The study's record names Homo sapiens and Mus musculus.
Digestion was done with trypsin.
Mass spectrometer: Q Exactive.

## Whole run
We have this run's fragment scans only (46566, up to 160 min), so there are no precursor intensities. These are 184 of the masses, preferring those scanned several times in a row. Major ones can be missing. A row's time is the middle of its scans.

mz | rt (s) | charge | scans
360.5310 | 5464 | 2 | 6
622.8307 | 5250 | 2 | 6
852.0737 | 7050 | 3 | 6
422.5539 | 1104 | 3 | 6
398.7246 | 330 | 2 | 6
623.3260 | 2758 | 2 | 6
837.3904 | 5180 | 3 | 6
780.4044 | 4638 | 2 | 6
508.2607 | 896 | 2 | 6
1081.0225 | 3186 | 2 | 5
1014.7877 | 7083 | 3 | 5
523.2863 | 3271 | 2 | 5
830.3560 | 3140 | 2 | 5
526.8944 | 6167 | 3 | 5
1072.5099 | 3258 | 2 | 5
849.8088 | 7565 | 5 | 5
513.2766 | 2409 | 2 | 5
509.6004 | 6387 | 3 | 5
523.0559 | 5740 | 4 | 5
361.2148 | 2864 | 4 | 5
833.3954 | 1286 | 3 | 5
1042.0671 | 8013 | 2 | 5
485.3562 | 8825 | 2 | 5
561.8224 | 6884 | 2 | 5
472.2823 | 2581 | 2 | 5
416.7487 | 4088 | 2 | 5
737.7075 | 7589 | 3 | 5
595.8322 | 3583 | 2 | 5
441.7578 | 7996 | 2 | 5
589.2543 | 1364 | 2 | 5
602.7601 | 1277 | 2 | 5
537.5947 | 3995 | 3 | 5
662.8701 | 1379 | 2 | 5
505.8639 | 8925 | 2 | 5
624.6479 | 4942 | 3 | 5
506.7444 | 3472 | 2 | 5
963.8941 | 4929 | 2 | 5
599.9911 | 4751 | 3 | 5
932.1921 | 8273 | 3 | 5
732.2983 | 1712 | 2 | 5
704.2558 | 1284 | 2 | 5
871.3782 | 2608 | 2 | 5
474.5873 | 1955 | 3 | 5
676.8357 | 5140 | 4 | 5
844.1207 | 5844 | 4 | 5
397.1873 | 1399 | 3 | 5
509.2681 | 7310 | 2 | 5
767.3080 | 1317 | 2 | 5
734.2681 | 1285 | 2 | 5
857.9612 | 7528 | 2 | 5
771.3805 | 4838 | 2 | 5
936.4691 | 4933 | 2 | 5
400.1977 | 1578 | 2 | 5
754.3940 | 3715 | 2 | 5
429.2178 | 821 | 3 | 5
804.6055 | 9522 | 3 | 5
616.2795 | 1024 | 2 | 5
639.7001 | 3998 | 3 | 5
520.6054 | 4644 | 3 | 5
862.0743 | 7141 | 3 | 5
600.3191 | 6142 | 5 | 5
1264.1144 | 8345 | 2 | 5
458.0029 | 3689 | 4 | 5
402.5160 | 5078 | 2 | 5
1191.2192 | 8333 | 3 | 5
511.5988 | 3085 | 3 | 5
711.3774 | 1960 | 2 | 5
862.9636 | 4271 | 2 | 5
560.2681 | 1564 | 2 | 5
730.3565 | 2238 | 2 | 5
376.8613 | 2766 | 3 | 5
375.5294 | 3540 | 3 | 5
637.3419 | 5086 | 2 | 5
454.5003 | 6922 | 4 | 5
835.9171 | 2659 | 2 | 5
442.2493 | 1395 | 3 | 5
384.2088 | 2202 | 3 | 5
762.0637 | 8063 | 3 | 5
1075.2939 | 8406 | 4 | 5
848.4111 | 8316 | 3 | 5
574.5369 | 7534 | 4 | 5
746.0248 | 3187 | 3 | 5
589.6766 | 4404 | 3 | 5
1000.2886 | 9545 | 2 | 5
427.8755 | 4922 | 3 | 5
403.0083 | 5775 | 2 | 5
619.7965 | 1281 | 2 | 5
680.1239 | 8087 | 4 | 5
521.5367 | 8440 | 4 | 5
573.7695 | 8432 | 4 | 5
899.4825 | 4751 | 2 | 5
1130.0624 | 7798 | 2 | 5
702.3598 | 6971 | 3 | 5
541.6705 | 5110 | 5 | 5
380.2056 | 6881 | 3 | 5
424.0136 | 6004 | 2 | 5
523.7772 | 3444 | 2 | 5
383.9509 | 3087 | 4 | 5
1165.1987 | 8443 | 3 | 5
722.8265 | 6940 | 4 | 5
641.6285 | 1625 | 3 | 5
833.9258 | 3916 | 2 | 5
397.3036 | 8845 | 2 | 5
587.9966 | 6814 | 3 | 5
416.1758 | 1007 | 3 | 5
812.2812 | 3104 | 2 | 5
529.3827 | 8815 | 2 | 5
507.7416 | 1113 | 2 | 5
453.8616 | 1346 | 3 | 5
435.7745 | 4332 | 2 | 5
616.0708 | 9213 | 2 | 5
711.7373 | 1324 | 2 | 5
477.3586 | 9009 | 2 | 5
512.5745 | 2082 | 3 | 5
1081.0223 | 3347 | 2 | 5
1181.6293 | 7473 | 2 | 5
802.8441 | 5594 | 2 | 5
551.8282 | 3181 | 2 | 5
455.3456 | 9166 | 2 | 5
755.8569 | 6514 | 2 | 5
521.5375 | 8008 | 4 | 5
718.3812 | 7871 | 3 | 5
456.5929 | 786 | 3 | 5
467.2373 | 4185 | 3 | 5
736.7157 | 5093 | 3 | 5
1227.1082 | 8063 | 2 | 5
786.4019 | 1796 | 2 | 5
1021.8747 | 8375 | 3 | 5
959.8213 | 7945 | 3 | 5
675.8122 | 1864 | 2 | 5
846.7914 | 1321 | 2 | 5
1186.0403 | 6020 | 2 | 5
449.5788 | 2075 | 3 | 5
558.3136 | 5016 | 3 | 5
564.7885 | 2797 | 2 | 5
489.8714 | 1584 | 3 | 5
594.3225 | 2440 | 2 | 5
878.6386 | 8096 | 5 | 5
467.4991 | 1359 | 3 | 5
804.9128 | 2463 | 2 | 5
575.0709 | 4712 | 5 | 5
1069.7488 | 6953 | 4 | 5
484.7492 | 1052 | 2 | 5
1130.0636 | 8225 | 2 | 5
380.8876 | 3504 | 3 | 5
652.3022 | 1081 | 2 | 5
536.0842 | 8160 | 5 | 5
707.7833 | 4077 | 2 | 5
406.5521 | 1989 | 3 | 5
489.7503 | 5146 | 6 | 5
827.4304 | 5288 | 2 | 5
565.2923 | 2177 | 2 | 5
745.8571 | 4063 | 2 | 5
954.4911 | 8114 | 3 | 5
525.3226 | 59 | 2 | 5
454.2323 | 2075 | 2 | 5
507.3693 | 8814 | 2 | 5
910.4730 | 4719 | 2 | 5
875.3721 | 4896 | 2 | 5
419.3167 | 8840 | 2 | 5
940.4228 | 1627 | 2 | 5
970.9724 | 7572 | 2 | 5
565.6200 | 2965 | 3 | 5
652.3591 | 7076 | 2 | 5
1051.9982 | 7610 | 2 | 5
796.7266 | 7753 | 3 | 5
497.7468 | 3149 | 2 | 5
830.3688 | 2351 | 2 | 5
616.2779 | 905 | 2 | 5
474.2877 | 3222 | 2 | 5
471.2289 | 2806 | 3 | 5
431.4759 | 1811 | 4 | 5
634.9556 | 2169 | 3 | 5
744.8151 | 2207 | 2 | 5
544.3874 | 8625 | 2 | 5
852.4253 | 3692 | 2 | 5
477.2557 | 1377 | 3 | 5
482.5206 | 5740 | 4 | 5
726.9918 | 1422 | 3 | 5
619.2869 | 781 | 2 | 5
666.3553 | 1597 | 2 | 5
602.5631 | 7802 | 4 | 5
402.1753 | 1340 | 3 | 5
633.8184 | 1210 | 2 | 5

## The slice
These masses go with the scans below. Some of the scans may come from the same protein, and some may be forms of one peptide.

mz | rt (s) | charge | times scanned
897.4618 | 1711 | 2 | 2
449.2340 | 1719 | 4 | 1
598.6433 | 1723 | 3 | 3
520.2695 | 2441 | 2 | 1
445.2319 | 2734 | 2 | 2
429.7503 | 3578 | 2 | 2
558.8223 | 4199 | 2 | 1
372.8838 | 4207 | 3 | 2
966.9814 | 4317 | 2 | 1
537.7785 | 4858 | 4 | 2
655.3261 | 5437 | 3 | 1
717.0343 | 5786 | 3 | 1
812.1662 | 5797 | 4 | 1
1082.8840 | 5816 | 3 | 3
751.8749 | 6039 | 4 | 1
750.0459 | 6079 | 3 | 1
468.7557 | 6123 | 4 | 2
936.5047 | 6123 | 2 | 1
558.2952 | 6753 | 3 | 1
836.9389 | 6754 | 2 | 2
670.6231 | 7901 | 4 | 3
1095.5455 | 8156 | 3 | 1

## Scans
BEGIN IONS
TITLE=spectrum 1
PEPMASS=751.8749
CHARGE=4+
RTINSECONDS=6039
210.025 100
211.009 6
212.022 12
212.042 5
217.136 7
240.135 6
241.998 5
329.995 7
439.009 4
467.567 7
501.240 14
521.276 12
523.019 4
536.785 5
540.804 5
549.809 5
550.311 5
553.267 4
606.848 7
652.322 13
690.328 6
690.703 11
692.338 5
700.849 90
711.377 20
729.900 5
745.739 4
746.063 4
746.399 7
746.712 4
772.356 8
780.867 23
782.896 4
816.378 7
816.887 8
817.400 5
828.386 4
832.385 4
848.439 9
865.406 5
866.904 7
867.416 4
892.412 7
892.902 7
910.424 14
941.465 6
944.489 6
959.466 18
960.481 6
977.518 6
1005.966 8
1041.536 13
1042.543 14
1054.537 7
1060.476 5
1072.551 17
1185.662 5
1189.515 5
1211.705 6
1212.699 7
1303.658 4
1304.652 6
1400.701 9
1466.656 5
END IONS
Assigned peaks: 501.24 = y(4), 711.38 = y(6) +PL, 848.44 = y(7) +H, 553.27 = y(9) 2+ +QE, 1303.66 = y(11) +PT, 652.32 = y(11) 2+, 1400.70 = y(12) +P, 700.85 = y(12) 2+, 467.57 = y(12) 3+, 780.87 = y(13) 2+ +C(cam), 816.38 = y(14) 2+ +A, 866.90 = y(15) 2+ +T, 910.42 = y(16) 2+ +S, 959.47 = b(8), 1072.55 = b(9) +L, 536.79 = b(9) 2+, 692.34 = y(12)-NH3 2+, 772.36 = y(13)-NH3 2+, 240.14 = b(2)-H2O, 828.39 = b(7)-H2O, 941.47 = b(8)-H2O, 1054.54 = b(9)-H2O, 816.89 = y(14) 2+ isotope, 1304.65 = y(11) isotope
Match: EKTEQETLLLSTAC(cam)PPTQEHPLPNDR [90%]
From: Sperm-associated antigen 5 (SPAG5, Q96R06, Homo sapiens)

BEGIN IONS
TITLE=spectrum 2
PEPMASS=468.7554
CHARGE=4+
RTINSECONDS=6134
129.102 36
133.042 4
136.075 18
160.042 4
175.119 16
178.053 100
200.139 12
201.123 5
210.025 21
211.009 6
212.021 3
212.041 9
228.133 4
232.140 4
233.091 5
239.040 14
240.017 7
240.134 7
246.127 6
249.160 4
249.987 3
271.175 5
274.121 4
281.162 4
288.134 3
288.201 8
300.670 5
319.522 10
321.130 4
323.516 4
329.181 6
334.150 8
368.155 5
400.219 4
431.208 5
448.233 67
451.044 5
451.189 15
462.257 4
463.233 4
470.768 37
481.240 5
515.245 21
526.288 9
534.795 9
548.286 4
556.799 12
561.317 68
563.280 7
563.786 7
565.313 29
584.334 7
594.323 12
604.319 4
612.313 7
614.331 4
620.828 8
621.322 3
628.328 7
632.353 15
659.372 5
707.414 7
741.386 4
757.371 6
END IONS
Assigned peaks: 175.12 = y(1) +R, 288.20 = y(2) +L, 448.23 = y(3) +C(cam), 561.32 = y(4) +L, 281.16 = y(4) 2+, 632.35 = y(5) +A, 200.14 = b(2) +AK, 329.18 = b(3) +E, 400.22 = b(4) +A, 515.25 = b(5) +D, 628.33 = b(6) +I, 757.37 = b(7) +E, 556.80 = b(10) 2+ +KLN, 620.83 = b(11) 2+ +Q, 271.18 = y(2)-NH3, 431.21 = y(3)-NH3, 614.33 = y(10)-NH3 2+, 548.29 = b(10)-NH3 2+, 612.31 = b(11)-NH3 2+, 133.04 = imm. C(cam)
Match: AKEADIEKLNQALC(cam)LR [99%]
From: Sperm-associated antigen 5 (SPAG5, Q96R06, Homo sapiens)

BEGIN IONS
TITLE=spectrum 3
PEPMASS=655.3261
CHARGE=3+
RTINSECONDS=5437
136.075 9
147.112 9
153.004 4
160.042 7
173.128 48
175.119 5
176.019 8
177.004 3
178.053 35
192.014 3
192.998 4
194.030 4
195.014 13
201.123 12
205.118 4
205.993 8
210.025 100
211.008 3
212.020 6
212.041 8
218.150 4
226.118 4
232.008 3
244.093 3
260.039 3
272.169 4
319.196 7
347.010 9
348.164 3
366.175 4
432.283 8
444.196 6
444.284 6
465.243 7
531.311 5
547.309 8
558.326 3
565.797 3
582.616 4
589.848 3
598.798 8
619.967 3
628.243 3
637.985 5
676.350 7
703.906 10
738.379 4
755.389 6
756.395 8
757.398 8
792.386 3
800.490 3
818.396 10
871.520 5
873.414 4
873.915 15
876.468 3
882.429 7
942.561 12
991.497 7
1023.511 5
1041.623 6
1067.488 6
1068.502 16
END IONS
Assigned peaks: 147.11 = y(1) +K, 218.15 = y(2) +A, 319.20 = y(3) +T, 432.28 = y(4) +L, 547.31 = y(5) +N(deam), 676.35 = y(6) +E, 876.47 = y(8) +TV, 991.50 = y(9) +D, 738.38 = y(13) 2+, 818.40 = y(14) 2+ +C(cam), 882.43 = y(15) 2+ +Q, 201.12 = b(2) +SL, 873.92 = b(15) 2+, 757.40 = y(7)-H2O, 873.41 = y(15)-H2O 2+, 173.13 = a(2)
Match: SLQC(cam)ENLKDTVEN(deam)LTAK [99%]
From: Sperm-associated antigen 5 (SPAG5, Q96R06, Homo sapiens)

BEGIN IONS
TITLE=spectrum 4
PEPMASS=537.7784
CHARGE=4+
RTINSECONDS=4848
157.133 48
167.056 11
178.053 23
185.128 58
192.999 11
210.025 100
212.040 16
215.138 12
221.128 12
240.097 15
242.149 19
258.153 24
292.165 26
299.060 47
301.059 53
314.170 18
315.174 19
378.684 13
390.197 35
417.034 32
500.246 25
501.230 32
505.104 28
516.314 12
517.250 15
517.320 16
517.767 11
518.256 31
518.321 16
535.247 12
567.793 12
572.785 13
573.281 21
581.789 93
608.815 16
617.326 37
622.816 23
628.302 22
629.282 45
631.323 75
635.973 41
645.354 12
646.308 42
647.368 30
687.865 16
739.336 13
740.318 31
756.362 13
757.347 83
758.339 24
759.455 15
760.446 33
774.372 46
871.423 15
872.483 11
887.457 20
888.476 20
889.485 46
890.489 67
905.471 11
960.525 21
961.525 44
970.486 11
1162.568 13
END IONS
Assigned peaks: 390.20 = y(3) +NEK, 518.26 = y(4) +Q, 646.31 = y(5) +Q, 774.37 = y(6) +Q, 887.46 = y(7) +I, 292.17 = b(2) +YK, 535.25 = b(4) +NE, 905.47 = b(7) +KEL, 1162.57 = b(9) +QE, 581.79 = b(9) 2+, 631.32 = b(10) 2+ +V, 687.87 = b(11) 2+ +I, 500.25 = y(4)-H2O, 501.23 = y(4)-NH3, 628.30 = y(5)-H2O, 629.28 = y(5)-NH3, 756.36 = y(6)-H2O, 757.35 = y(6)-NH3, 378.68 = y(6)-H2O 2+, 572.79 = b(9)-H2O 2+, 573.28 = b(9)-NH3 2+, 622.82 = b(10)-NH3 2+
Match: YKNEKELQEVIQQQNEK [99%]
From: Sperm-associated antigen 5 (SPAG5, Q96R06, Homo sapiens)

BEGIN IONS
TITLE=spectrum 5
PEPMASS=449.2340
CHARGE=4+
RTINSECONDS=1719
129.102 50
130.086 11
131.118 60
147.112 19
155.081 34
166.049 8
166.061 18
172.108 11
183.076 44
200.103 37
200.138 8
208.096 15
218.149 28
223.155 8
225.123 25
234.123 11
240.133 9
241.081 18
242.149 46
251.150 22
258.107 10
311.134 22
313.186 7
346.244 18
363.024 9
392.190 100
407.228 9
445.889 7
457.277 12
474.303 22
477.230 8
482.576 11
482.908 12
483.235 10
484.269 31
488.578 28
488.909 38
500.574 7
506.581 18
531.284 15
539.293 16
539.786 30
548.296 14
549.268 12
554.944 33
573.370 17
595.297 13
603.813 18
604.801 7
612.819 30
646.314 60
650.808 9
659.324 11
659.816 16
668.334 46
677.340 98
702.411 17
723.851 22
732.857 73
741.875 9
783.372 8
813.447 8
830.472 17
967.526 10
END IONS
Assigned peaks: 147.11 = y(1) +K, 218.15 = y(2) +A, 346.24 = y(3) +K, 474.30 = y(4) +Q, 573.37 = y(5) +V, 702.41 = y(6) +E, 830.47 = y(7) +Q, 967.53 = y(8) +H, 484.27 = y(8) 2+, 548.30 = y(9) 2+ +Q, 612.82 = y(10) 2+ +E, 677.34 = y(11) 2+ +E, 242.15 = b(2) +LQ, 313.19 = b(3) +A, 129.10 = y(1)-H2O, 130.09 = y(1)-NH3, 200.14 = y(2)-H2O, 457.28 = y(4)-NH3, 813.45 = y(7)-NH3, 407.23 = y(7)-NH3 2+, 539.29 = y(9)-H2O 2+, 539.79 = y(9)-NH3 2+, 603.81 = y(10)-H2O 2+, 668.33 = y(11)-H2O 2+, 732.86 = y(12)-NH3 2+, 225.12 = b(2)-NH3, 172.11 = int(QA-CO), 200.10 = int(QA), 258.11 = int(QE)
Match: LQAQEEQHQEVQKAK [99%]
From: Sperm-associated antigen 5 (SPAG5, Q96R06, Homo sapiens)

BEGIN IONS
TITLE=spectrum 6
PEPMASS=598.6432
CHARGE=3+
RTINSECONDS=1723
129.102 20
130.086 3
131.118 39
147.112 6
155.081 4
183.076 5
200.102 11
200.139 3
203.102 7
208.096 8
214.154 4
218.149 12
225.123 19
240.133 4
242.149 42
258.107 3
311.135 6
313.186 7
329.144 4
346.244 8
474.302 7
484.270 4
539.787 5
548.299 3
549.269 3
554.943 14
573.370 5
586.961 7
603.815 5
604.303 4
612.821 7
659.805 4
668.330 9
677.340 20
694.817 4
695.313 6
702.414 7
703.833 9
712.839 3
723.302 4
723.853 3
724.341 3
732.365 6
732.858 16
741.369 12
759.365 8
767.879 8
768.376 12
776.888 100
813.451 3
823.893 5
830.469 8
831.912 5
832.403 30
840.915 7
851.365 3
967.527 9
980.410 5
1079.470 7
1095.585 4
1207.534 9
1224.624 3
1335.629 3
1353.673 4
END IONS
Same neutral mass as scan 5, at another charge and at about the same time. Shared peaks include that scan's y(5), y(6), y(7), y(8), y(8) 2+, y(9) 2+, y(10) 2+ and y(11) 2+.
Assigned peaks: 147.11 = y(1) +K, 218.15 = y(2) +A, 346.24 = y(3) +K, 474.30 = y(4) +Q, 573.37 = y(5) +V, 702.41 = y(6) +E, 830.47 = y(7) +Q, 967.53 = y(8) +H, 484.27 = y(8) 2+, 1095.59 = y(9) +Q, 548.30 = y(9) 2+, 1224.62 = y(10) +E, 612.82 = y(10) 2+, 1353.67 = y(11) +E, 677.34 = y(11) 2+, 741.37 = y(12) 2+ +Q, 776.89 = y(13) 2+ +A, 840.92 = y(14) 2+ +Q, 242.15 = b(2) +LQ, 313.19 = b(3) +A, 129.10 = y(1)-H2O, 130.09 = y(1)-NH3, 200.14 = y(2)-H2O, 813.45 = y(7)-NH3, 539.79 = y(9)-NH3 2+, 603.82 = y(10)-H2O 2+, 604.30 = y(10)-NH3 2+, 668.33 = y(11)-H2O 2+, 732.37 = y(12)-H2O 2+, 732.86 = y(12)-NH3 2+, 767.88 = y(13)-H2O 2+, 768.38 = y(13)-NH3 2+, 831.91 = y(14)-H2O 2+, 832.40 = y(14)-NH3 2+, 225.12 = b(2)-NH3, 214.15 = a(2), 200.10 = int(QA), 258.11 = int(QE), 311.14 = int(AQE-H2O), 329.14 = int(AQE)
Match: LQAQEEQHQEVQKAK [99%]
From: Sperm-associated antigen 5 (SPAG5, Q96R06, Homo sapiens)

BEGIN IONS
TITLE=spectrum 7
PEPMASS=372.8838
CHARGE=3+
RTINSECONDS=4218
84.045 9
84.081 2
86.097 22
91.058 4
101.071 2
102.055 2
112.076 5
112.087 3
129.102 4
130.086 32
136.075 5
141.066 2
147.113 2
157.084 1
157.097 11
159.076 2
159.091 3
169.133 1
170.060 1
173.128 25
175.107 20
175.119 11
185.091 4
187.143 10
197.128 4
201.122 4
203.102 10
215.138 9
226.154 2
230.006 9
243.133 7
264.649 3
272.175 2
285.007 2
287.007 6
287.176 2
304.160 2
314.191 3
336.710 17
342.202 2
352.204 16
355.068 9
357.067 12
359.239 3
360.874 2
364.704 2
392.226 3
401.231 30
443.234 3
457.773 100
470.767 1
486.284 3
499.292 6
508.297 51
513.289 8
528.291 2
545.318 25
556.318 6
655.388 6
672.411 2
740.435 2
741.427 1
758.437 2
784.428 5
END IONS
Assigned peaks: 175.12 = y(1) +R, 304.16 = y(2) +E, 287.18 = y(4) 2+ +LR, 672.41 = y(5) +V, 336.71 = y(5) 2+, 401.23 = y(6) 2+ +E, 457.77 = y(7) 2+ +L, 508.30 = y(8) 2+ +T, 203.10 = b(2) +TT, 443.23 = y(3)-NH3, 556.32 = y(4)-NH3, 655.39 = y(5)-NH3, 784.43 = y(6)-NH3, 392.23 = y(6)-H2O 2+, 499.29 = y(8)-H2O 2+, 185.09 = b(2)-H2O, 175.11 = a(2), 187.14 = int(TL-CO), 197.13 = int(TL-H2O), 215.14 = int(TL), 243.13 = int(LE), 342.20 = int(LEV), 84.05 = imm. E-H2O, 86.10 = imm. L/I, 102.06 = imm. E, 112.09 = imm. R-NH3
Match: TTLEVLRER [99%]
From: Sperm-associated antigen 5 (SPAG5, Q96R06, Homo sapiens)

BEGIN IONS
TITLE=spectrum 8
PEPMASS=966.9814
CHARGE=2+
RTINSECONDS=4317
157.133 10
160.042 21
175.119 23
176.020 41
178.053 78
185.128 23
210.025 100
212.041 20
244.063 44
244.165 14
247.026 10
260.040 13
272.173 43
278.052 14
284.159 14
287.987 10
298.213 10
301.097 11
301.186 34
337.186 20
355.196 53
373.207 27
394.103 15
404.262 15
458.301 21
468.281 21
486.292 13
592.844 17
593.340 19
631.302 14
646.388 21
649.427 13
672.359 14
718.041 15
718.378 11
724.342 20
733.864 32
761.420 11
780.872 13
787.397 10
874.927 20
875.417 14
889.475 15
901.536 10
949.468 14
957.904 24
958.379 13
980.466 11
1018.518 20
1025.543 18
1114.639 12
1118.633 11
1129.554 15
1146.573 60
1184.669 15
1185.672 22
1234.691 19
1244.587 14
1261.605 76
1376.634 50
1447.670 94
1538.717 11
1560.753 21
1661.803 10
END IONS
Assigned peaks: 175.12 = y(1) +R, 404.26 = y(3) +KT, 646.39 = y(5) +LE, 761.42 = y(6) +D, 889.48 = y(7) +Q, 1018.52 = y(8) +E, 1146.57 = y(9) +Q, 1261.61 = y(10) +N(deam), 631.30 = y(10) 2+, 1376.63 = y(11) +D, 1447.67 = y(12) +A, 724.34 = y(12) 2+, 1560.75 = y(13) +I, 780.87 = y(13) 2+, 1661.80 = y(14) +T, 874.93 = y(15) 2+ +S, 185.13 = b(2) +LA, 373.21 = b(4) +ST, 486.29 = b(5) +I, 672.36 = b(7) +AD, 787.40 = b(8) +N(deam), 1129.55 = y(9)-NH3, 1244.59 = y(10)-NH3, 355.20 = b(4)-H2O, 468.28 = b(5)-H2O, 157.13 = a(2), 244.17 = a(3), 458.30 = a(5)
Match: LASTIADN(deam)QEQDLEKTR [99%]
From: Sperm-associated antigen 5 (SPAG5, Q96R06, Homo sapiens)

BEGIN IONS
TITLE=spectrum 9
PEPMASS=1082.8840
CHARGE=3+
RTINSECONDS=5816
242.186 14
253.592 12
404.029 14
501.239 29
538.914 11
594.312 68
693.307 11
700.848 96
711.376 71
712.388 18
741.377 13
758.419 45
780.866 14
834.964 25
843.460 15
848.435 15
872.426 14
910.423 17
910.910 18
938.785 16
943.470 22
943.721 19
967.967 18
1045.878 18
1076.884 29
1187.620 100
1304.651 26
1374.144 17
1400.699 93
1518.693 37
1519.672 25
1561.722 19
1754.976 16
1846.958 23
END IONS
Assigned peaks: 501.24 = y(4), 711.38 = y(6) +PL, 848.44 = y(7) +H, 1400.70 = y(12), 700.85 = y(12) 2+, 780.87 = y(13) 2+ +C(cam), 910.42 = y(16) 2+ +STA, 242.19 = b(2) +LK, 843.46 = b(15) 2+, 712.39 = b(6)-NH3, 834.96 = b(15)-NH3 2+, 1076.88 = precursor-NH3 3+
Match: LKEKTEQETLLLSTAC(cam)PPTQEHPLPNDR selected as M+1 [75%]; alternatively LKEKTEQ(deam)ETLLLSTAC(cam)PPTQEHPLPNDR [15%]
Deamidation and a 13C precursor both add about 1 Da.
From: Sperm-associated antigen 5 (SPAG5, Q96R06, Homo sapiens)

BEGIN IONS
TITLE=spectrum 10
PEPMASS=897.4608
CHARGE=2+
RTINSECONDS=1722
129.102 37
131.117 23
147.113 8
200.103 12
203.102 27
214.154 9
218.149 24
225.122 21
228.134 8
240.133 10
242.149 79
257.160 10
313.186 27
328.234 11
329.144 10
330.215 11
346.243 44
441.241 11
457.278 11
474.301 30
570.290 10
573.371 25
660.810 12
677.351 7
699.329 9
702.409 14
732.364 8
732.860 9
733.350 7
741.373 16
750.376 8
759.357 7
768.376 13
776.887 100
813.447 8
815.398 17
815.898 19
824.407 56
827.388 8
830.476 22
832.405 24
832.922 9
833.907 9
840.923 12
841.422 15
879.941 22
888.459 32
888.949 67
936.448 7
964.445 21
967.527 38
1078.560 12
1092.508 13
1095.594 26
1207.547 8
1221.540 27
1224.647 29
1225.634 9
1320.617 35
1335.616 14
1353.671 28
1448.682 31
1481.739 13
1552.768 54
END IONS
The same neutral mass as scan 5, at another charge and at about the same time. Shared peaks include that scan's y(2), y(3), y(4), y(5), y(6), y(7), y(8) and y(11) 2+.
Assigned peaks: 147.11 = y(1) +K, 218.15 = y(2) +A, 346.24 = y(3) +K, 474.30 = y(4) +Q, 573.37 = y(5) +V, 702.41 = y(6) +E, 830.48 = y(7) +Q, 967.53 = y(8) +H, 1095.59 = y(9) +Q, 1224.65 = y(10) +E, 1353.67 = y(11) +E, 677.35 = y(11) 2+, 1481.74 = y(12) +Q, 741.37 = y(12) 2+, 1552.77 = y(13) +A, 776.89 = y(13) 2+, 840.92 = y(14) 2+ +Q, 242.15 = b(2) +LQ, 313.19 = b(3) +A, 441.24 = b(4) +Q, 570.29 = b(5) +E, 699.33 = b(6) +E, 827.39 = b(7) +Q, 964.45 = b(8) +H, 1092.51 = b(9) +Q, 1221.54 = b(10) +E, 1320.62 = b(11) +V, 660.81 = b(11) 2+, 1448.68 = b(12) +Q, 824.41 = b(14) 2+ +KA, 129.10 = y(1)-H2O, 328.23 = y(3)-H2O, 457.28 = y(4)-NH3, 813.45 = y(7)-NH3, 1078.56 = y(9)-NH3, 732.36 = y(12)-H2O 2+, 732.86 = y(12)-NH3 2+, 768.38 = y(13)-NH3 2+, 832.41 = y(14)-NH3 2+, 225.12 = b(2)-NH3, 815.40 = b(14)-H2O 2+, 815.90 = b(14)-NH3 2+, 214.15 = a(2), 936.45 = a(8), 888.46 = precursor-H2O 2+, 888.95 = precursor-NH3 2+, 200.10 = int(QA), 228.13 = int(VQ), 257.16 = int(QK), 329.14 = int(AQE), 841.42 = y(14) 2+ isotope
Match: LQAQEEQHQEVQKAK [99%]
From: Sperm-associated antigen 5 (SPAG5, Q96R06, Homo sapiens)

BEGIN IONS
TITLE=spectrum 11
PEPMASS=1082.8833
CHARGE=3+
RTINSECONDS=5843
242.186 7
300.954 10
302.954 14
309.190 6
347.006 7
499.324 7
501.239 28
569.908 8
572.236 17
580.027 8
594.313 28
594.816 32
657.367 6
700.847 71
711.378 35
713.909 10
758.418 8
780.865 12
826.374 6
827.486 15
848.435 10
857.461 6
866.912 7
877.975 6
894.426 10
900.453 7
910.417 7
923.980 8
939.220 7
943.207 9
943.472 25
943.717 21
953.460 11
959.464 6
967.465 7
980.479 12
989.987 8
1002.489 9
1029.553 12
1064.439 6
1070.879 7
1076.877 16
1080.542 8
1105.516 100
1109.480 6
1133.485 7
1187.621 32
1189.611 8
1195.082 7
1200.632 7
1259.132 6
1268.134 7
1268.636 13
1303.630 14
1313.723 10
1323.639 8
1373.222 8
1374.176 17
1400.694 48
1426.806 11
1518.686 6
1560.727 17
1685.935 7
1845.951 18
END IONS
Assigned peaks: 501.24 = y(4), 711.38 = y(6) +PL, 848.44 = y(7) +H, 1303.63 = y(11), 1400.69 = y(12) +P, 700.85 = y(12) 2+, 1560.73 = y(13) +C(cam), 780.87 = y(13) 2+, 866.91 = y(15) 2+ +TA, 910.42 = y(16) 2+ +S, 1195.08 = y(21) 2+, 1259.13 = y(22) 2+ +Q, 1323.64 = y(23) 2+ +E, 1374.18 = y(24) 2+ +T, 242.19 = b(2) +LK, 499.32 = b(4) +EK, 857.46 = b(7) +TEQ, 1200.63 = b(10) +ETL, 1313.72 = b(11) +L, 657.37 = b(11) 2+, 1426.81 = b(12) +L, 713.91 = b(12) 2+, 1685.94 = b(15) +STA, 1845.95 = b(16) +C(cam), 1268.13 = b(22) 2+, 1373.22 = b(24) 2+ +PL, 959.46 = y(8)-H2O, 1076.88 = precursor-NH3 3+, 1268.64 = b(22) 2+ isotope
Match: LKEKTEQETLLLSTAC(cam)PPTQEHPLPNDR selected as M+1 [99%]
From: Sperm-associated antigen 5 (SPAG5, Q96R06, Homo sapiens)

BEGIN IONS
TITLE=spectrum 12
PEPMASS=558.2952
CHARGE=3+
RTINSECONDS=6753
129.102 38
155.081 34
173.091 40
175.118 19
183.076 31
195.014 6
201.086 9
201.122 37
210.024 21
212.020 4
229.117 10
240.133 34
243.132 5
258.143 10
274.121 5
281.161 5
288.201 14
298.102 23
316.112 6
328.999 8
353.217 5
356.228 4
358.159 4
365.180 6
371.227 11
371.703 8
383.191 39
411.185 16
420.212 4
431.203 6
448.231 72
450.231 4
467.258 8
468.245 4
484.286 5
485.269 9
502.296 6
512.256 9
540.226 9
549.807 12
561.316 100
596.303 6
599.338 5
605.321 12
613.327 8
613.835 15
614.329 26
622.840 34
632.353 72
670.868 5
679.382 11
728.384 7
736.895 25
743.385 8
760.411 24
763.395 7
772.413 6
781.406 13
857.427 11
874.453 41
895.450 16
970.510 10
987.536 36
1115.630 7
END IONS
Relative to scan 2, this peptide measures about 199.13 Da lighter. Recurring here: that scan's y(1), y(2), y(3), y(4), y(4) 2+ and y(5). Moved by the same mass: scan 2's b(4) to 201.09 (b(2) here), b(5) to 316.11 (b(3) here).
Assigned peaks: 175.12 = y(1) +R, 288.20 = y(2) +L, 448.23 = y(3) +C(cam), 561.32 = y(4) +L, 281.16 = y(4) 2+, 632.35 = y(5) +A, 760.41 = y(6) +Q, 874.45 = y(7) +N, 987.54 = y(8) +L, 1115.63 = y(9) +K, 622.84 = y(10) 2+ +E, 679.38 = y(11) 2+ +I, 736.90 = y(12) 2+ +D, 772.41 = y(13) 2+ +A, 201.09 = b(2) +EA, 316.11 = b(3) +D, 613.33 = b(11) 2+, 431.20 = y(3)-NH3, 743.39 = y(6)-NH3, 857.43 = y(7)-NH3, 970.51 = y(8)-NH3, 549.81 = y(9)-NH3 2+, 613.84 = y(10)-H2O 2+, 614.33 = y(10)-NH3 2+, 670.87 = y(11)-NH3 2+, 728.38 = y(12)-NH3 2+, 183.08 = b(2)-H2O, 298.10 = b(3)-H2O, 411.19 = b(4)-H2O, 540.23 = b(5)-H2O, 781.41 = b(7)-H2O, 895.45 = b(8)-H2O, 512.26 = b(9)-H2O 2+, 173.09 = a(2), 201.12 = int(DI-CO), 229.12 = int(DI), 240.13 = int(EK-H2O), 243.13 = int(IE), 258.14 = int(EK), 274.12 = int(LC(cam)), 353.22 = int(IEK-H2O), 356.23 = int(KLN), 358.16 = int(DIE), 371.23 = int(IEK), 484.29 = int(KLNQ), 485.27 = int(EKLN)
Match: EADIEKLNQALC(cam)LR [99%]
From: Sperm-associated antigen 5 (SPAG5, Q96R06, Homo sapiens)

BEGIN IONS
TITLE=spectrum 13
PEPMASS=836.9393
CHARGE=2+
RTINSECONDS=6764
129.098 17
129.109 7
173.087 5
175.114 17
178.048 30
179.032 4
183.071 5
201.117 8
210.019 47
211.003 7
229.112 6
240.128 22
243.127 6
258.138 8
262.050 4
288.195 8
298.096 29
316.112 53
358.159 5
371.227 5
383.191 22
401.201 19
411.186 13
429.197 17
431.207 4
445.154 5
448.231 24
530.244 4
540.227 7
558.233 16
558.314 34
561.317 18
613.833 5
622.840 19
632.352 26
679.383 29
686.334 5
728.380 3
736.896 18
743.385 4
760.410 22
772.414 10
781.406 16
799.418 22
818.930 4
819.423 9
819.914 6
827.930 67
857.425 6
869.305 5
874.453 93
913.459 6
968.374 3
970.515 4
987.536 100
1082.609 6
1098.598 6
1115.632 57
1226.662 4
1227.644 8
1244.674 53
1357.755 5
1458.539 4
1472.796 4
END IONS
The same neutral mass as scan 12, in a different charge state and at about the same time. The peaks in common include scan 12's y(6), y(7), y(8), y(9), y(10) 2+, y(11) 2+, y(12) 2+ and y(13) 2+.
Assigned peaks: 448.23 = y(3) +C(cam)LR, 561.32 = y(4) +L, 632.35 = y(5) +A, 760.41 = y(6) +Q, 874.45 = y(7) +N, 987.54 = y(8) +L, 1115.63 = y(9) +K, 558.31 = y(9) 2+, 1244.67 = y(10) +E, 622.84 = y(10) 2+, 1357.76 = y(11) +I, 679.38 = y(11) 2+, 1472.80 = y(12) +D, 736.90 = y(12) 2+, 772.41 = y(13) 2+ +A, 316.11 = b(3) +EAD, 429.20 = b(4) +I, 558.23 = b(5) +E, 686.33 = b(6) +K, 799.42 = b(7) +L, 913.46 = b(8) +N, 431.21 = y(3)-NH3, 743.39 = y(6)-NH3, 857.43 = y(7)-NH3, 970.52 = y(8)-NH3, 1098.60 = y(9)-NH3, 1226.66 = y(10)-H2O, 1227.64 = y(10)-NH3, 613.83 = y(10)-H2O 2+, 728.38 = y(12)-NH3 2+, 411.19 = b(4)-H2O, 540.23 = b(5)-H2O, 781.41 = b(7)-H2O, 401.20 = a(4), 530.24 = a(5), 827.93 = precursor-H2O 2+, 358.16 = int(DIE), 371.23 = int(IEK)
Match: EADIEKLNQALC(cam)LR [99%]
From: Sperm-associated antigen 5 (SPAG5, Q96R06, Homo sapiens)

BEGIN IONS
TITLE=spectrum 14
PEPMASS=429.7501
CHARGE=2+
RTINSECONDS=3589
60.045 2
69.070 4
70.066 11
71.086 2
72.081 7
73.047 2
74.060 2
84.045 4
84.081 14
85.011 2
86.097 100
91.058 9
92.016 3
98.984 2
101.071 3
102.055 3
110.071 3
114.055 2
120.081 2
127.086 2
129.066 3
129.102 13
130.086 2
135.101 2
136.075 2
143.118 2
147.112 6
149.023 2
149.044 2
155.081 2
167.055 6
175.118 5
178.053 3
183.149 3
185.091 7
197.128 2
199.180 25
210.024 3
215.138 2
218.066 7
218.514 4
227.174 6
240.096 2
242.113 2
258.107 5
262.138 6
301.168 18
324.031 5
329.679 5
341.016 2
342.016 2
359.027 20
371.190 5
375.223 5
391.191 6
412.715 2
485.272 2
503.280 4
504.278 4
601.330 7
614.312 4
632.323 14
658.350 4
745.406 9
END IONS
Assigned peaks: 147.11 = y(1) +K, 262.14 = y(2) +D, 375.22 = y(3) +I, 503.28 = y(4) +Q, 632.32 = y(5) +E, 745.41 = y(6) +L, 227.17 = b(2) +IL, 129.10 = y(1)-H2O, 130.09 = y(1)-NH3, 485.27 = y(4)-H2O, 614.31 = y(5)-H2O, 199.18 = a(2), 240.10 = int(EQ-H2O), 258.11 = int(EQ), 371.19 = int(LEQ), 84.05 = imm. E-H2O, 84.08 = imm. K-NH3, 86.10 = imm. L/I, 101.07 = imm. Q, 102.06 = imm. E
Match: ILEQIDK [99%]
From: Sperm-associated antigen 5 (SPAG5, Q96R06, Homo sapiens) (or a close relative)

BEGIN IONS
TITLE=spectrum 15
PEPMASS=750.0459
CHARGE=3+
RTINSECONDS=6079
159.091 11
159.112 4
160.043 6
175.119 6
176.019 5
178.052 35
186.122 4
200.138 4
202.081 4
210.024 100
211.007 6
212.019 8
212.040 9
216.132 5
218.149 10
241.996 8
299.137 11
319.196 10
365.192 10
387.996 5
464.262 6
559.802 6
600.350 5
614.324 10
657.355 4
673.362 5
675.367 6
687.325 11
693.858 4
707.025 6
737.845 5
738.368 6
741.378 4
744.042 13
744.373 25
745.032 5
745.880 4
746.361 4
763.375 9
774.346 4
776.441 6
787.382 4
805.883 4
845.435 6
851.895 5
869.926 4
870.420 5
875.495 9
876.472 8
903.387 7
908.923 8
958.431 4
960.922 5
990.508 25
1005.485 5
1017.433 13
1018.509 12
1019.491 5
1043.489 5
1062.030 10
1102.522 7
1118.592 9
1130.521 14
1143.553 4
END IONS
Assigned peaks: 218.15 = y(2) +AK, 319.20 = y(3) +T, 675.37 = y(6) +ENL, 875.50 = y(8) +TV, 990.51 = y(9) +D, 1118.59 = y(10) +K, 559.80 = y(10) 2+, 673.36 = y(12) 2+ +NL, 707.03 = y(18) 3+, 614.32 = b(5), 774.35 = b(6) +C(cam), 903.39 = b(7) +E, 1017.43 = b(8) +N, 1130.52 = b(9) +L, 687.33 = b(11) 2+ +KD, 737.85 = b(12) 2+ +T, 787.38 = b(13) 2+ +V, 851.90 = b(14) 2+ +E, 908.92 = b(15) 2+ +N, 200.14 = y(2)-H2O, 657.36 = y(6)-H2O, 746.36 = a(6), 1102.52 = a(9), 744.04 = precursor-H2O 3+, 744.37 = precursor-NH3 3+
Match: ERSLQC(cam)ENLKDTVENLTAK [99%]
From: Sperm-associated antigen 5 (SPAG5, Q96R06, Homo sapiens)

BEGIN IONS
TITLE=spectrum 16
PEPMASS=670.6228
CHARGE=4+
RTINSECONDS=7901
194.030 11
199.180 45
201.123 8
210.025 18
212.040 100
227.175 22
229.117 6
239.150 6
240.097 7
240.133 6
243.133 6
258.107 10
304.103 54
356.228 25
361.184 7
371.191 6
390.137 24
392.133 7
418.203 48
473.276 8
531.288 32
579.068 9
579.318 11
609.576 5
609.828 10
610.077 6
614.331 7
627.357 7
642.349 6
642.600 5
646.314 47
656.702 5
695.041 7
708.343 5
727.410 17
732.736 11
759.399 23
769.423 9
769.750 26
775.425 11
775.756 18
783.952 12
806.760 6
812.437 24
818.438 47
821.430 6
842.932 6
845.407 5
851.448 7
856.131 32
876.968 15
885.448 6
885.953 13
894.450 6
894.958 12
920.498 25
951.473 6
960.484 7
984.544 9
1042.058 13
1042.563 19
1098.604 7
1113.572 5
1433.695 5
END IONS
Assigned peaks: 627.36 = y(5), 727.41 = y(12) 2+, 783.95 = y(13) 2+ +L, 920.50 = y(16) 2+ +SGE, 656.70 = y(17) 3+ +K, 1042.06 = y(18) 2+ +D, 695.04 = y(18) 3+, 1098.60 = y(19) 2+ +I, 732.74 = y(19) 3+, 775.43 = y(20) 3+ +Q, 818.44 = y(21) 3+ +E, 856.13 = y(22) 3+ +L, 642.35 = y(22) 4+, 227.18 = b(2) +IL, 984.54 = b(9), 1113.57 = b(10) +E, 199.18 = a(2), 371.19 = int(LEQ), 642.60 = y(22) 4+ isotope, 775.76 = y(20) 3+ isotope, 1042.56 = y(18) 2+ isotope
Match: ILEQIDKSGELISLREEVTHLTR [99%]
From: Sperm-associated antigen 5 (SPAG5, Q96R06, Homo sapiens)

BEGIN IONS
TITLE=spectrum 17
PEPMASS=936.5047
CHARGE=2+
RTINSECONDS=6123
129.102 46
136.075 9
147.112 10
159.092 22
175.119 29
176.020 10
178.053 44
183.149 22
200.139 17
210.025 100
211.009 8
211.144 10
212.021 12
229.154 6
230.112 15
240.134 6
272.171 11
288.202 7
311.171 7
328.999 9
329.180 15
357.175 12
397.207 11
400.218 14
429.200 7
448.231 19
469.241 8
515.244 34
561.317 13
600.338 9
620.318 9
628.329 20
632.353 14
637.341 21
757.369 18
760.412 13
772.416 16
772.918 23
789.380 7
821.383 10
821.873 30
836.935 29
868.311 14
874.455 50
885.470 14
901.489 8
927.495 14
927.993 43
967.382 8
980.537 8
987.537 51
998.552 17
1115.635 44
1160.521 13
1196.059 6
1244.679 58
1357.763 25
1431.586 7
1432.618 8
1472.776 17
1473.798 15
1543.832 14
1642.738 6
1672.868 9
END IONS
The same neutral mass as scan 2, in a different charge state and at about the same time. Shared peaks include that scan's b(5), b(6), b(7), y(1), y(2), y(3), y(4) and y(5).
Assigned peaks: 175.12 = y(1) +R, 288.20 = y(2) +L, 448.23 = y(3) +C(cam), 561.32 = y(4) +L, 632.35 = y(5) +A, 760.41 = y(6) +Q, 874.46 = y(7) +N, 987.54 = y(8) +L, 1115.64 = y(9) +K, 1244.68 = y(10) +E, 1357.76 = y(11) +I, 1472.78 = y(12) +D, 1543.83 = y(13) +A, 772.42 = y(13) 2+, 1672.87 = y(14) +E, 836.94 = y(14) 2+, 200.14 = b(2) +AK, 329.18 = b(3) +E, 400.22 = b(4) +A, 515.24 = b(5) +D, 628.33 = b(6) +I, 757.37 = b(7) +E, 885.47 = b(8) +K, 998.55 = b(9) +L, 311.17 = b(3)-H2O, 980.54 = b(9)-H2O, 600.34 = a(6), 927.50 = precursor-H2O 2+, 927.99 = precursor-NH3 2+, 429.20 = int(EADI), 772.92 = y(13) 2+ isotope
Match: AKEADIEKLNQALC(cam)LR [99%]
From: Sperm-associated antigen 5 (SPAG5, Q96R06, Homo sapiens)

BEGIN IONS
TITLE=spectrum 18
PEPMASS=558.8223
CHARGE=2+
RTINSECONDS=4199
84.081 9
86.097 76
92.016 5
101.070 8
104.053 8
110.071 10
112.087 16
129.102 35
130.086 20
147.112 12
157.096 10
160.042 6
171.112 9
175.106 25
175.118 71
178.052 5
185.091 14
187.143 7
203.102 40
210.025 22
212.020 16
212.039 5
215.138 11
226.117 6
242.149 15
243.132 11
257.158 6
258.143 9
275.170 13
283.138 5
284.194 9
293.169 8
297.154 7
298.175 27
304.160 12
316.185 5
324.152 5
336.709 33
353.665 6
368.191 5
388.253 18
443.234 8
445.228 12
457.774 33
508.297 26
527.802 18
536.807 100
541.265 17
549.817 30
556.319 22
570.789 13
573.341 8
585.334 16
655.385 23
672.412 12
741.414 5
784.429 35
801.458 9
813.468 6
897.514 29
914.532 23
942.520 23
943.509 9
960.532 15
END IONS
Same neutral mass as scan 7, in a different charge state and at about the same time. The peaks in common include scan 7's b(2), y(1), y(2), y(5), y(5) 2+, y(7) 2+ and y(8) 2+.
Assigned peaks: 175.12 = y(1) +R, 304.16 = y(2) +E, 573.34 = y(4) +LR, 672.41 = y(5) +V, 336.71 = y(5) 2+, 801.46 = y(6) +E, 914.53 = y(7) +L, 457.77 = y(7) 2+, 508.30 = y(8) 2+ +T, 203.10 = b(2) +TT, 316.19 = b(3) +L, 445.23 = b(4) +E, 813.47 = b(7) +VLR, 942.52 = b(8) +E, 443.23 = y(3)-NH3, 556.32 = y(4)-NH3, 655.39 = y(5)-NH3, 784.43 = y(6)-NH3, 897.51 = y(7)-NH3, 185.09 = b(2)-H2O, 298.18 = b(3)-H2O, 175.11 = a(2), 549.82 = precursor-H2O 2+, 187.14 = int(TL-CO), 215.14 = int(TL), 243.13 = int(LE), 86.10 = imm. L/I, 112.09 = imm. R-NH3
Match: TTLEVLRER [99%]
From: Sperm-associated antigen 5 (SPAG5, Q96R06, Homo sapiens)

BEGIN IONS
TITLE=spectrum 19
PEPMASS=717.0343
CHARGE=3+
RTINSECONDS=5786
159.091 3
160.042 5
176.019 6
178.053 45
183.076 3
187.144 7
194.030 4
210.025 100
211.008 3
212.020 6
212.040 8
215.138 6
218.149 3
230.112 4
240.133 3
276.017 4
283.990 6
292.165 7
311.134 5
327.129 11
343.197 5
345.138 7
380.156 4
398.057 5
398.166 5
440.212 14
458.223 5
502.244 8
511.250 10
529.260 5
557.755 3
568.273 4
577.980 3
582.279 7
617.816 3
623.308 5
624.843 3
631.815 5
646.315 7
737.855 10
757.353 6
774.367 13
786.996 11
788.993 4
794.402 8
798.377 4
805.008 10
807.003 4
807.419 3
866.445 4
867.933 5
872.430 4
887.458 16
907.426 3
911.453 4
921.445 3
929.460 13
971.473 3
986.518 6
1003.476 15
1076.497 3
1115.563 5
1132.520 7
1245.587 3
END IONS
Against scan 4, this peptide measures about 1.00 Da heavier. Shared peaks include that scan's b(2), y(5), y(6) and y(7). Shifted by that mass, divided by the ion's charge: scan 4's b(9) 2+ to 582.28, b(10) 2+ to 631.82.
Assigned peaks: 646.32 = y(5), 774.37 = y(6) +Q, 887.46 = y(7) +I, 986.52 = y(8) +V, 1115.56 = y(9) +E, 807.42 = y(13) 2+, 929.46 = y(15) 2+ +N(deam)E, 292.17 = b(2) +YK, 582.28 = b(9) 2+, 631.82 = b(10) 2+ +V, 757.35 = y(6)-NH3, 1245.59 = b(10)-NH3, 623.31 = b(10)-NH3 2+
Match: YKN(deam)EKELQEVIQQQNEK [70%]; alternatively YKNEKELQ(deam)EVIQQQNEK [15%]
Localization is not certain.
From: Sperm-associated antigen 5 (SPAG5, Q96R06, Homo sapiens)

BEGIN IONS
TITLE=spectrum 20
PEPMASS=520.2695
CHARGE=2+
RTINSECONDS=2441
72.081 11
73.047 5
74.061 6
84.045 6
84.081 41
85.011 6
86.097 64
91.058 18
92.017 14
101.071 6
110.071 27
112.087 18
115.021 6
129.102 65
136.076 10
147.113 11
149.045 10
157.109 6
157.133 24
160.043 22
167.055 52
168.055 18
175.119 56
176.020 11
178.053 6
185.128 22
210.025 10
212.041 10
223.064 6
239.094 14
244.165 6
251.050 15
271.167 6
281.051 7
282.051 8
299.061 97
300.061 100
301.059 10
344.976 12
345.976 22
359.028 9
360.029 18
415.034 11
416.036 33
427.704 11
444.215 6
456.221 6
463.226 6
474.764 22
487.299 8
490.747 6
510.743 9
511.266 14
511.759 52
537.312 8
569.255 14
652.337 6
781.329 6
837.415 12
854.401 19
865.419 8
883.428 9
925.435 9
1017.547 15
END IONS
Assigned peaks: 175.12 = y(1) +R, 487.30 = y(4) +LQA, 456.22 = y(7) 2+ +IC(cam)E(na), 865.42 = b(7), 157.11 = y(1)-H2O, 781.33 = y(6)-NH3, 511.27 = precursor-H2O 2+, 511.76 = precursor-NH3 2+, 84.05 = imm. Q-NH3, 84.08 = imm. K-NH3, 86.10 = imm. L/I, 101.07 = imm. Q, 112.09 = imm. R-NH3
Match: KIC(cam)ELQAR with a sodium ion in place of a proton (+21.982 Da) (unlocalised) [30%]; alternatively LASDDFRSK selected as M+1 [20%]
Another sequence also explains some of the peaks.
From: Sperm-associated antigen 5 (SPAG5, Q96R06, Homo sapiens), if the peptide is right

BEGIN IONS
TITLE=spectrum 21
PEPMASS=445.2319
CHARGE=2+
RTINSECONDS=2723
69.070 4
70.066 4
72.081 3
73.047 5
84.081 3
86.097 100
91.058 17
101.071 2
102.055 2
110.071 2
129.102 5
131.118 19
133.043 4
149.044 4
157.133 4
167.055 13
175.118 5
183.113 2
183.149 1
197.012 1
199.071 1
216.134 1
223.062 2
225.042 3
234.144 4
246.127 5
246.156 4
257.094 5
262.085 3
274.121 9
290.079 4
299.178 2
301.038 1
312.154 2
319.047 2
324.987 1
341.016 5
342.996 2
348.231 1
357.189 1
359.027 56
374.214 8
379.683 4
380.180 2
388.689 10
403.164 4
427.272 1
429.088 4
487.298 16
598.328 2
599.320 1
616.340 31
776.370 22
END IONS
Assigned peaks: 175.12 = y(1) +R, 246.16 = y(2) +A, 374.21 = y(3) +Q, 487.30 = y(4) +L, 616.34 = y(5) +E, 776.37 = y(6) +C(cam), 388.69 = y(6) 2+, 274.12 = b(2) +IC(cam), 403.16 = b(3) +E, 357.19 = y(3)-NH3, 598.33 = y(5)-H2O, 379.68 = y(6)-H2O 2+, 380.18 = y(6)-NH3 2+, 246.13 = a(2), 262.09 = int(C(cam)E-CO), 290.08 = int(C(cam)E), 86.10 = imm. L/I, 101.07 = imm. Q, 102.06 = imm. E, 133.04 = imm. C(cam)
Match: IC(cam)ELQAR [99%]
From: Sperm-associated antigen 5 (SPAG5, Q96R06, Homo sapiens)

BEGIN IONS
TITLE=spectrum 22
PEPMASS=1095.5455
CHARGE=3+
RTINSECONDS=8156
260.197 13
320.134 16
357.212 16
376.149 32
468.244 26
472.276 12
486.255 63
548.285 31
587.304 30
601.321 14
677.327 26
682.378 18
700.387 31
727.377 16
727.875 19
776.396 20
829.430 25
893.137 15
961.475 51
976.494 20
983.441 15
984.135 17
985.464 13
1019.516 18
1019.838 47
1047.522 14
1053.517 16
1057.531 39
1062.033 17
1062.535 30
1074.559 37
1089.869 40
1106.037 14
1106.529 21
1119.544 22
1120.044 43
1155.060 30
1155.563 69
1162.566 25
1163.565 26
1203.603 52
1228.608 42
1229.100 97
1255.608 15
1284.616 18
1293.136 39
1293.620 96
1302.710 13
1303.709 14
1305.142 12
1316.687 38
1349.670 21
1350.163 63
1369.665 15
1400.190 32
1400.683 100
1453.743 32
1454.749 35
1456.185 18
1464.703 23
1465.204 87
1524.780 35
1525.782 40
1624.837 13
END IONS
Assigned peaks: 260.20 = y(2) +LK, 548.29 = y(4) +C(cam)Q, 677.33 = y(5) +E, 776.40 = y(6) +V, 961.48 = y(8) +GQ, 1074.56 = y(9) +L, 1203.60 = y(10) +E, 1316.69 = y(11) +L, 1453.74 = y(12) +H, 727.38 = y(12) 2+, 1524.78 = y(13) +A, 1062.03 = y(18) 2+, 1119.54 = y(19) 2+ +D, 1155.06 = y(20) 2+ +A, 1228.61 = y(21) 2+ +F, 1349.67 = y(23) 2+ +LE, 1400.19 = y(24) 2+ +T, 1464.70 = y(25) 2+ +E, 357.21 = b(3) +DLK, 486.26 = b(4) +E, 587.30 = b(5) +T, 700.39 = b(6) +L, 829.43 = b(7) +E, 976.49 = b(8) +F, 1047.52 = b(9) +A, 1162.57 = b(10) +D, 1106.04 = b(19) 2+, 1057.53 = y(9)-NH3, 1053.52 = y(18)-NH3 2+, 1284.62 = y(22)-NH3 2+, 1456.19 = y(25)-NH3 2+, 468.24 = b(4)-H2O, 682.38 = b(6)-H2O, 1089.87 = precursor-NH3 3+, 472.28 = int(LKET), 727.88 = y(12) 2+ isotope, 1062.54 = y(18) 2+ isotope, 1106.53 = b(19) 2+ isotope, 1120.04 = y(19) 2+ isotope, 1155.56 = y(20) 2+ isotope, 1163.57 = b(10) isotope, 1229.10 = y(21) 2+ isotope, 1350.16 = y(23) 2+ isotope, 1400.68 = y(24) 2+ isotope, 1454.75 = y(12) isotope, 1525.78 = y(13) isotope
Match: DLKETLEFADQENQVAHLELGQVEC(cam)QLK [99%]
From: Sperm-associated antigen 5 (SPAG5, Q96R06, Homo sapiens)

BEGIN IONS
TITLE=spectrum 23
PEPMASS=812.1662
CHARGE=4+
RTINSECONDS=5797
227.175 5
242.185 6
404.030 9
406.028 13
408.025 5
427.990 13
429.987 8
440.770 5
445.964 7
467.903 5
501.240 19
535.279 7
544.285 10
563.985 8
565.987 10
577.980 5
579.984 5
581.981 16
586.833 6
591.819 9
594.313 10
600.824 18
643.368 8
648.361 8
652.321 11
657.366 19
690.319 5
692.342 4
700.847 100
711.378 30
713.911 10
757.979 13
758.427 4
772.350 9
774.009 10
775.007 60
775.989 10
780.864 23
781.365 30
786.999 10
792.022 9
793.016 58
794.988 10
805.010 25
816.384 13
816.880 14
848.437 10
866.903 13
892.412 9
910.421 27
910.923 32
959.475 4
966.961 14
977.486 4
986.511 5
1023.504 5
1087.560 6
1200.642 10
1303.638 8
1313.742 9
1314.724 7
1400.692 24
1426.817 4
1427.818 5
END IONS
Compared with scan 1, the neutral mass is about 241.17 Da heavier. Shared peaks include that scan's y(11), y(11) 2+, y(12), y(12) 2+, y(13) 2+, y(14) 2+, y(15) 2+ and y(16) 2+. Moved by the same mass, divided by the ion's charge: scan 1's b(8) to 1200.64 (b(10) here), b(9) to 1313.74 (b(11) here), b(9) 2+ to 657.37 (b(11) 2+ here).
Assigned peaks: 501.24 = y(4), 711.38 = y(6) +PL, 848.44 = y(7) +H, 977.49 = y(8) +E, 1303.64 = y(11) +PTQ, 652.32 = y(11) 2+, 1400.69 = y(12) +P, 700.85 = y(12) 2+, 780.86 = y(13) 2+ +C(cam), 816.38 = y(14) 2+ +A, 866.90 = y(15) 2+ +T, 910.42 = y(16) 2+ +S, 966.96 = y(17) 2+ +L, 1023.50 = y(18) 2+ +L, 242.19 = b(2) +LK, 986.51 = b(8), 1087.56 = b(9) +T, 544.29 = b(9) 2+, 1200.64 = b(10) +L, 600.82 = b(10) 2+, 1313.74 = b(11) +L, 657.37 = b(11) 2+, 1426.82 = b(12) +L, 713.91 = b(12) 2+, 959.48 = y(8)-H2O, 692.34 = y(12)-NH3 2+, 772.35 = y(13)-NH3 2+, 535.28 = b(9)-H2O 2+, 591.82 = b(10)-H2O 2+, 648.36 = b(11)-H2O 2+, 227.18 = int(LL), 690.32 = int(PPTQEH), 781.37 = y(13) 2+ isotope, 816.88 = y(14) 2+ isotope, 910.92 = y(16) 2+ isotope, 1427.82 = b(12) isotope
Match: LKEKTEQETLLLSTAC(cam)PPTQEHPLPNDR [99%]
From: Sperm-associated antigen 5 (SPAG5, Q96R06, Homo sapiens)

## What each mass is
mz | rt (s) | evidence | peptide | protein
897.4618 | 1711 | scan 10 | LQAQEEQHQEVQKAK | SPAG5
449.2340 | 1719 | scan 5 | LQAQEEQHQEVQKAK | SPAG5
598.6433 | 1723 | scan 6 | LQAQEEQHQEVQKAK | SPAG5
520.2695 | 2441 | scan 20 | KIC(cam)ELQAR with a sodium ion in place of a proton (+21.982 Da); the site is not settled (only a guess) | SPAG5, if the peptide is right
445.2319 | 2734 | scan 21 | IC(cam)ELQAR | SPAG5
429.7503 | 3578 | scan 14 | ILEQIDK | SPAG5 (or a close relative)
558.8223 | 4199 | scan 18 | TTLEVLRER | SPAG5
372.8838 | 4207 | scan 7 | TTLEVLRER | SPAG5
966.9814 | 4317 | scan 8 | LASTIADN(deam)QEQDLEKTR | SPAG5
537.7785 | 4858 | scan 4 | YKNEKELQEVIQQQNEK | SPAG5
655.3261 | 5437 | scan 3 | SLQC(cam)ENLKDTVEN(deam)LTAK | SPAG5
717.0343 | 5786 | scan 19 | YKN(deam)EKELQEVIQQQNEK (site uncertain) | SPAG5
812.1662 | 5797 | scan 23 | LKEKTEQETLLLSTAC(cam)PPTQEHPLPNDR | SPAG5
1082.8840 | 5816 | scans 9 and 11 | LKEKTEQETLLLSTAC(cam)PPTQEHPLPNDR selected as M+1 | SPAG5
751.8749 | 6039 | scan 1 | EKTEQETLLLSTAC(cam)PPTQEHPLPNDR | SPAG5
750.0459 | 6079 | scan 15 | ERSLQC(cam)ENLKDTVENLTAK | SPAG5
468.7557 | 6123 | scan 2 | AKEADIEKLNQALC(cam)LR | SPAG5
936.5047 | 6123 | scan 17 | AKEADIEKLNQALC(cam)LR | SPAG5
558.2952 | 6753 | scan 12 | EADIEKLNQALC(cam)LR | SPAG5
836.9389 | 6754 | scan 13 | EADIEKLNQALC(cam)LR | SPAG5
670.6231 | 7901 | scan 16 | ILEQIDKSGELISLREEVTHLTR | SPAG5
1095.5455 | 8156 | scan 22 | DLKETLEFADQENQVAHLELGQVEC(cam)QLK | SPAG5

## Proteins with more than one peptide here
- Scans 1, 2, 3, 4, 5, 6, 7, 8, 9, 10, 11, 12, 13, 14, 15, 16, 17, 18, 19, 21, 22 and 23: 14 peptides of Sperm-associated antigen 5 (SPAG5, Q96R06, Homo sapiens). These scans cover residues 798-868, 892-919 and 1002-1077 of its 1193 residues. 1 of the peptides could also come from a close relative. Scan 20 may belong here too.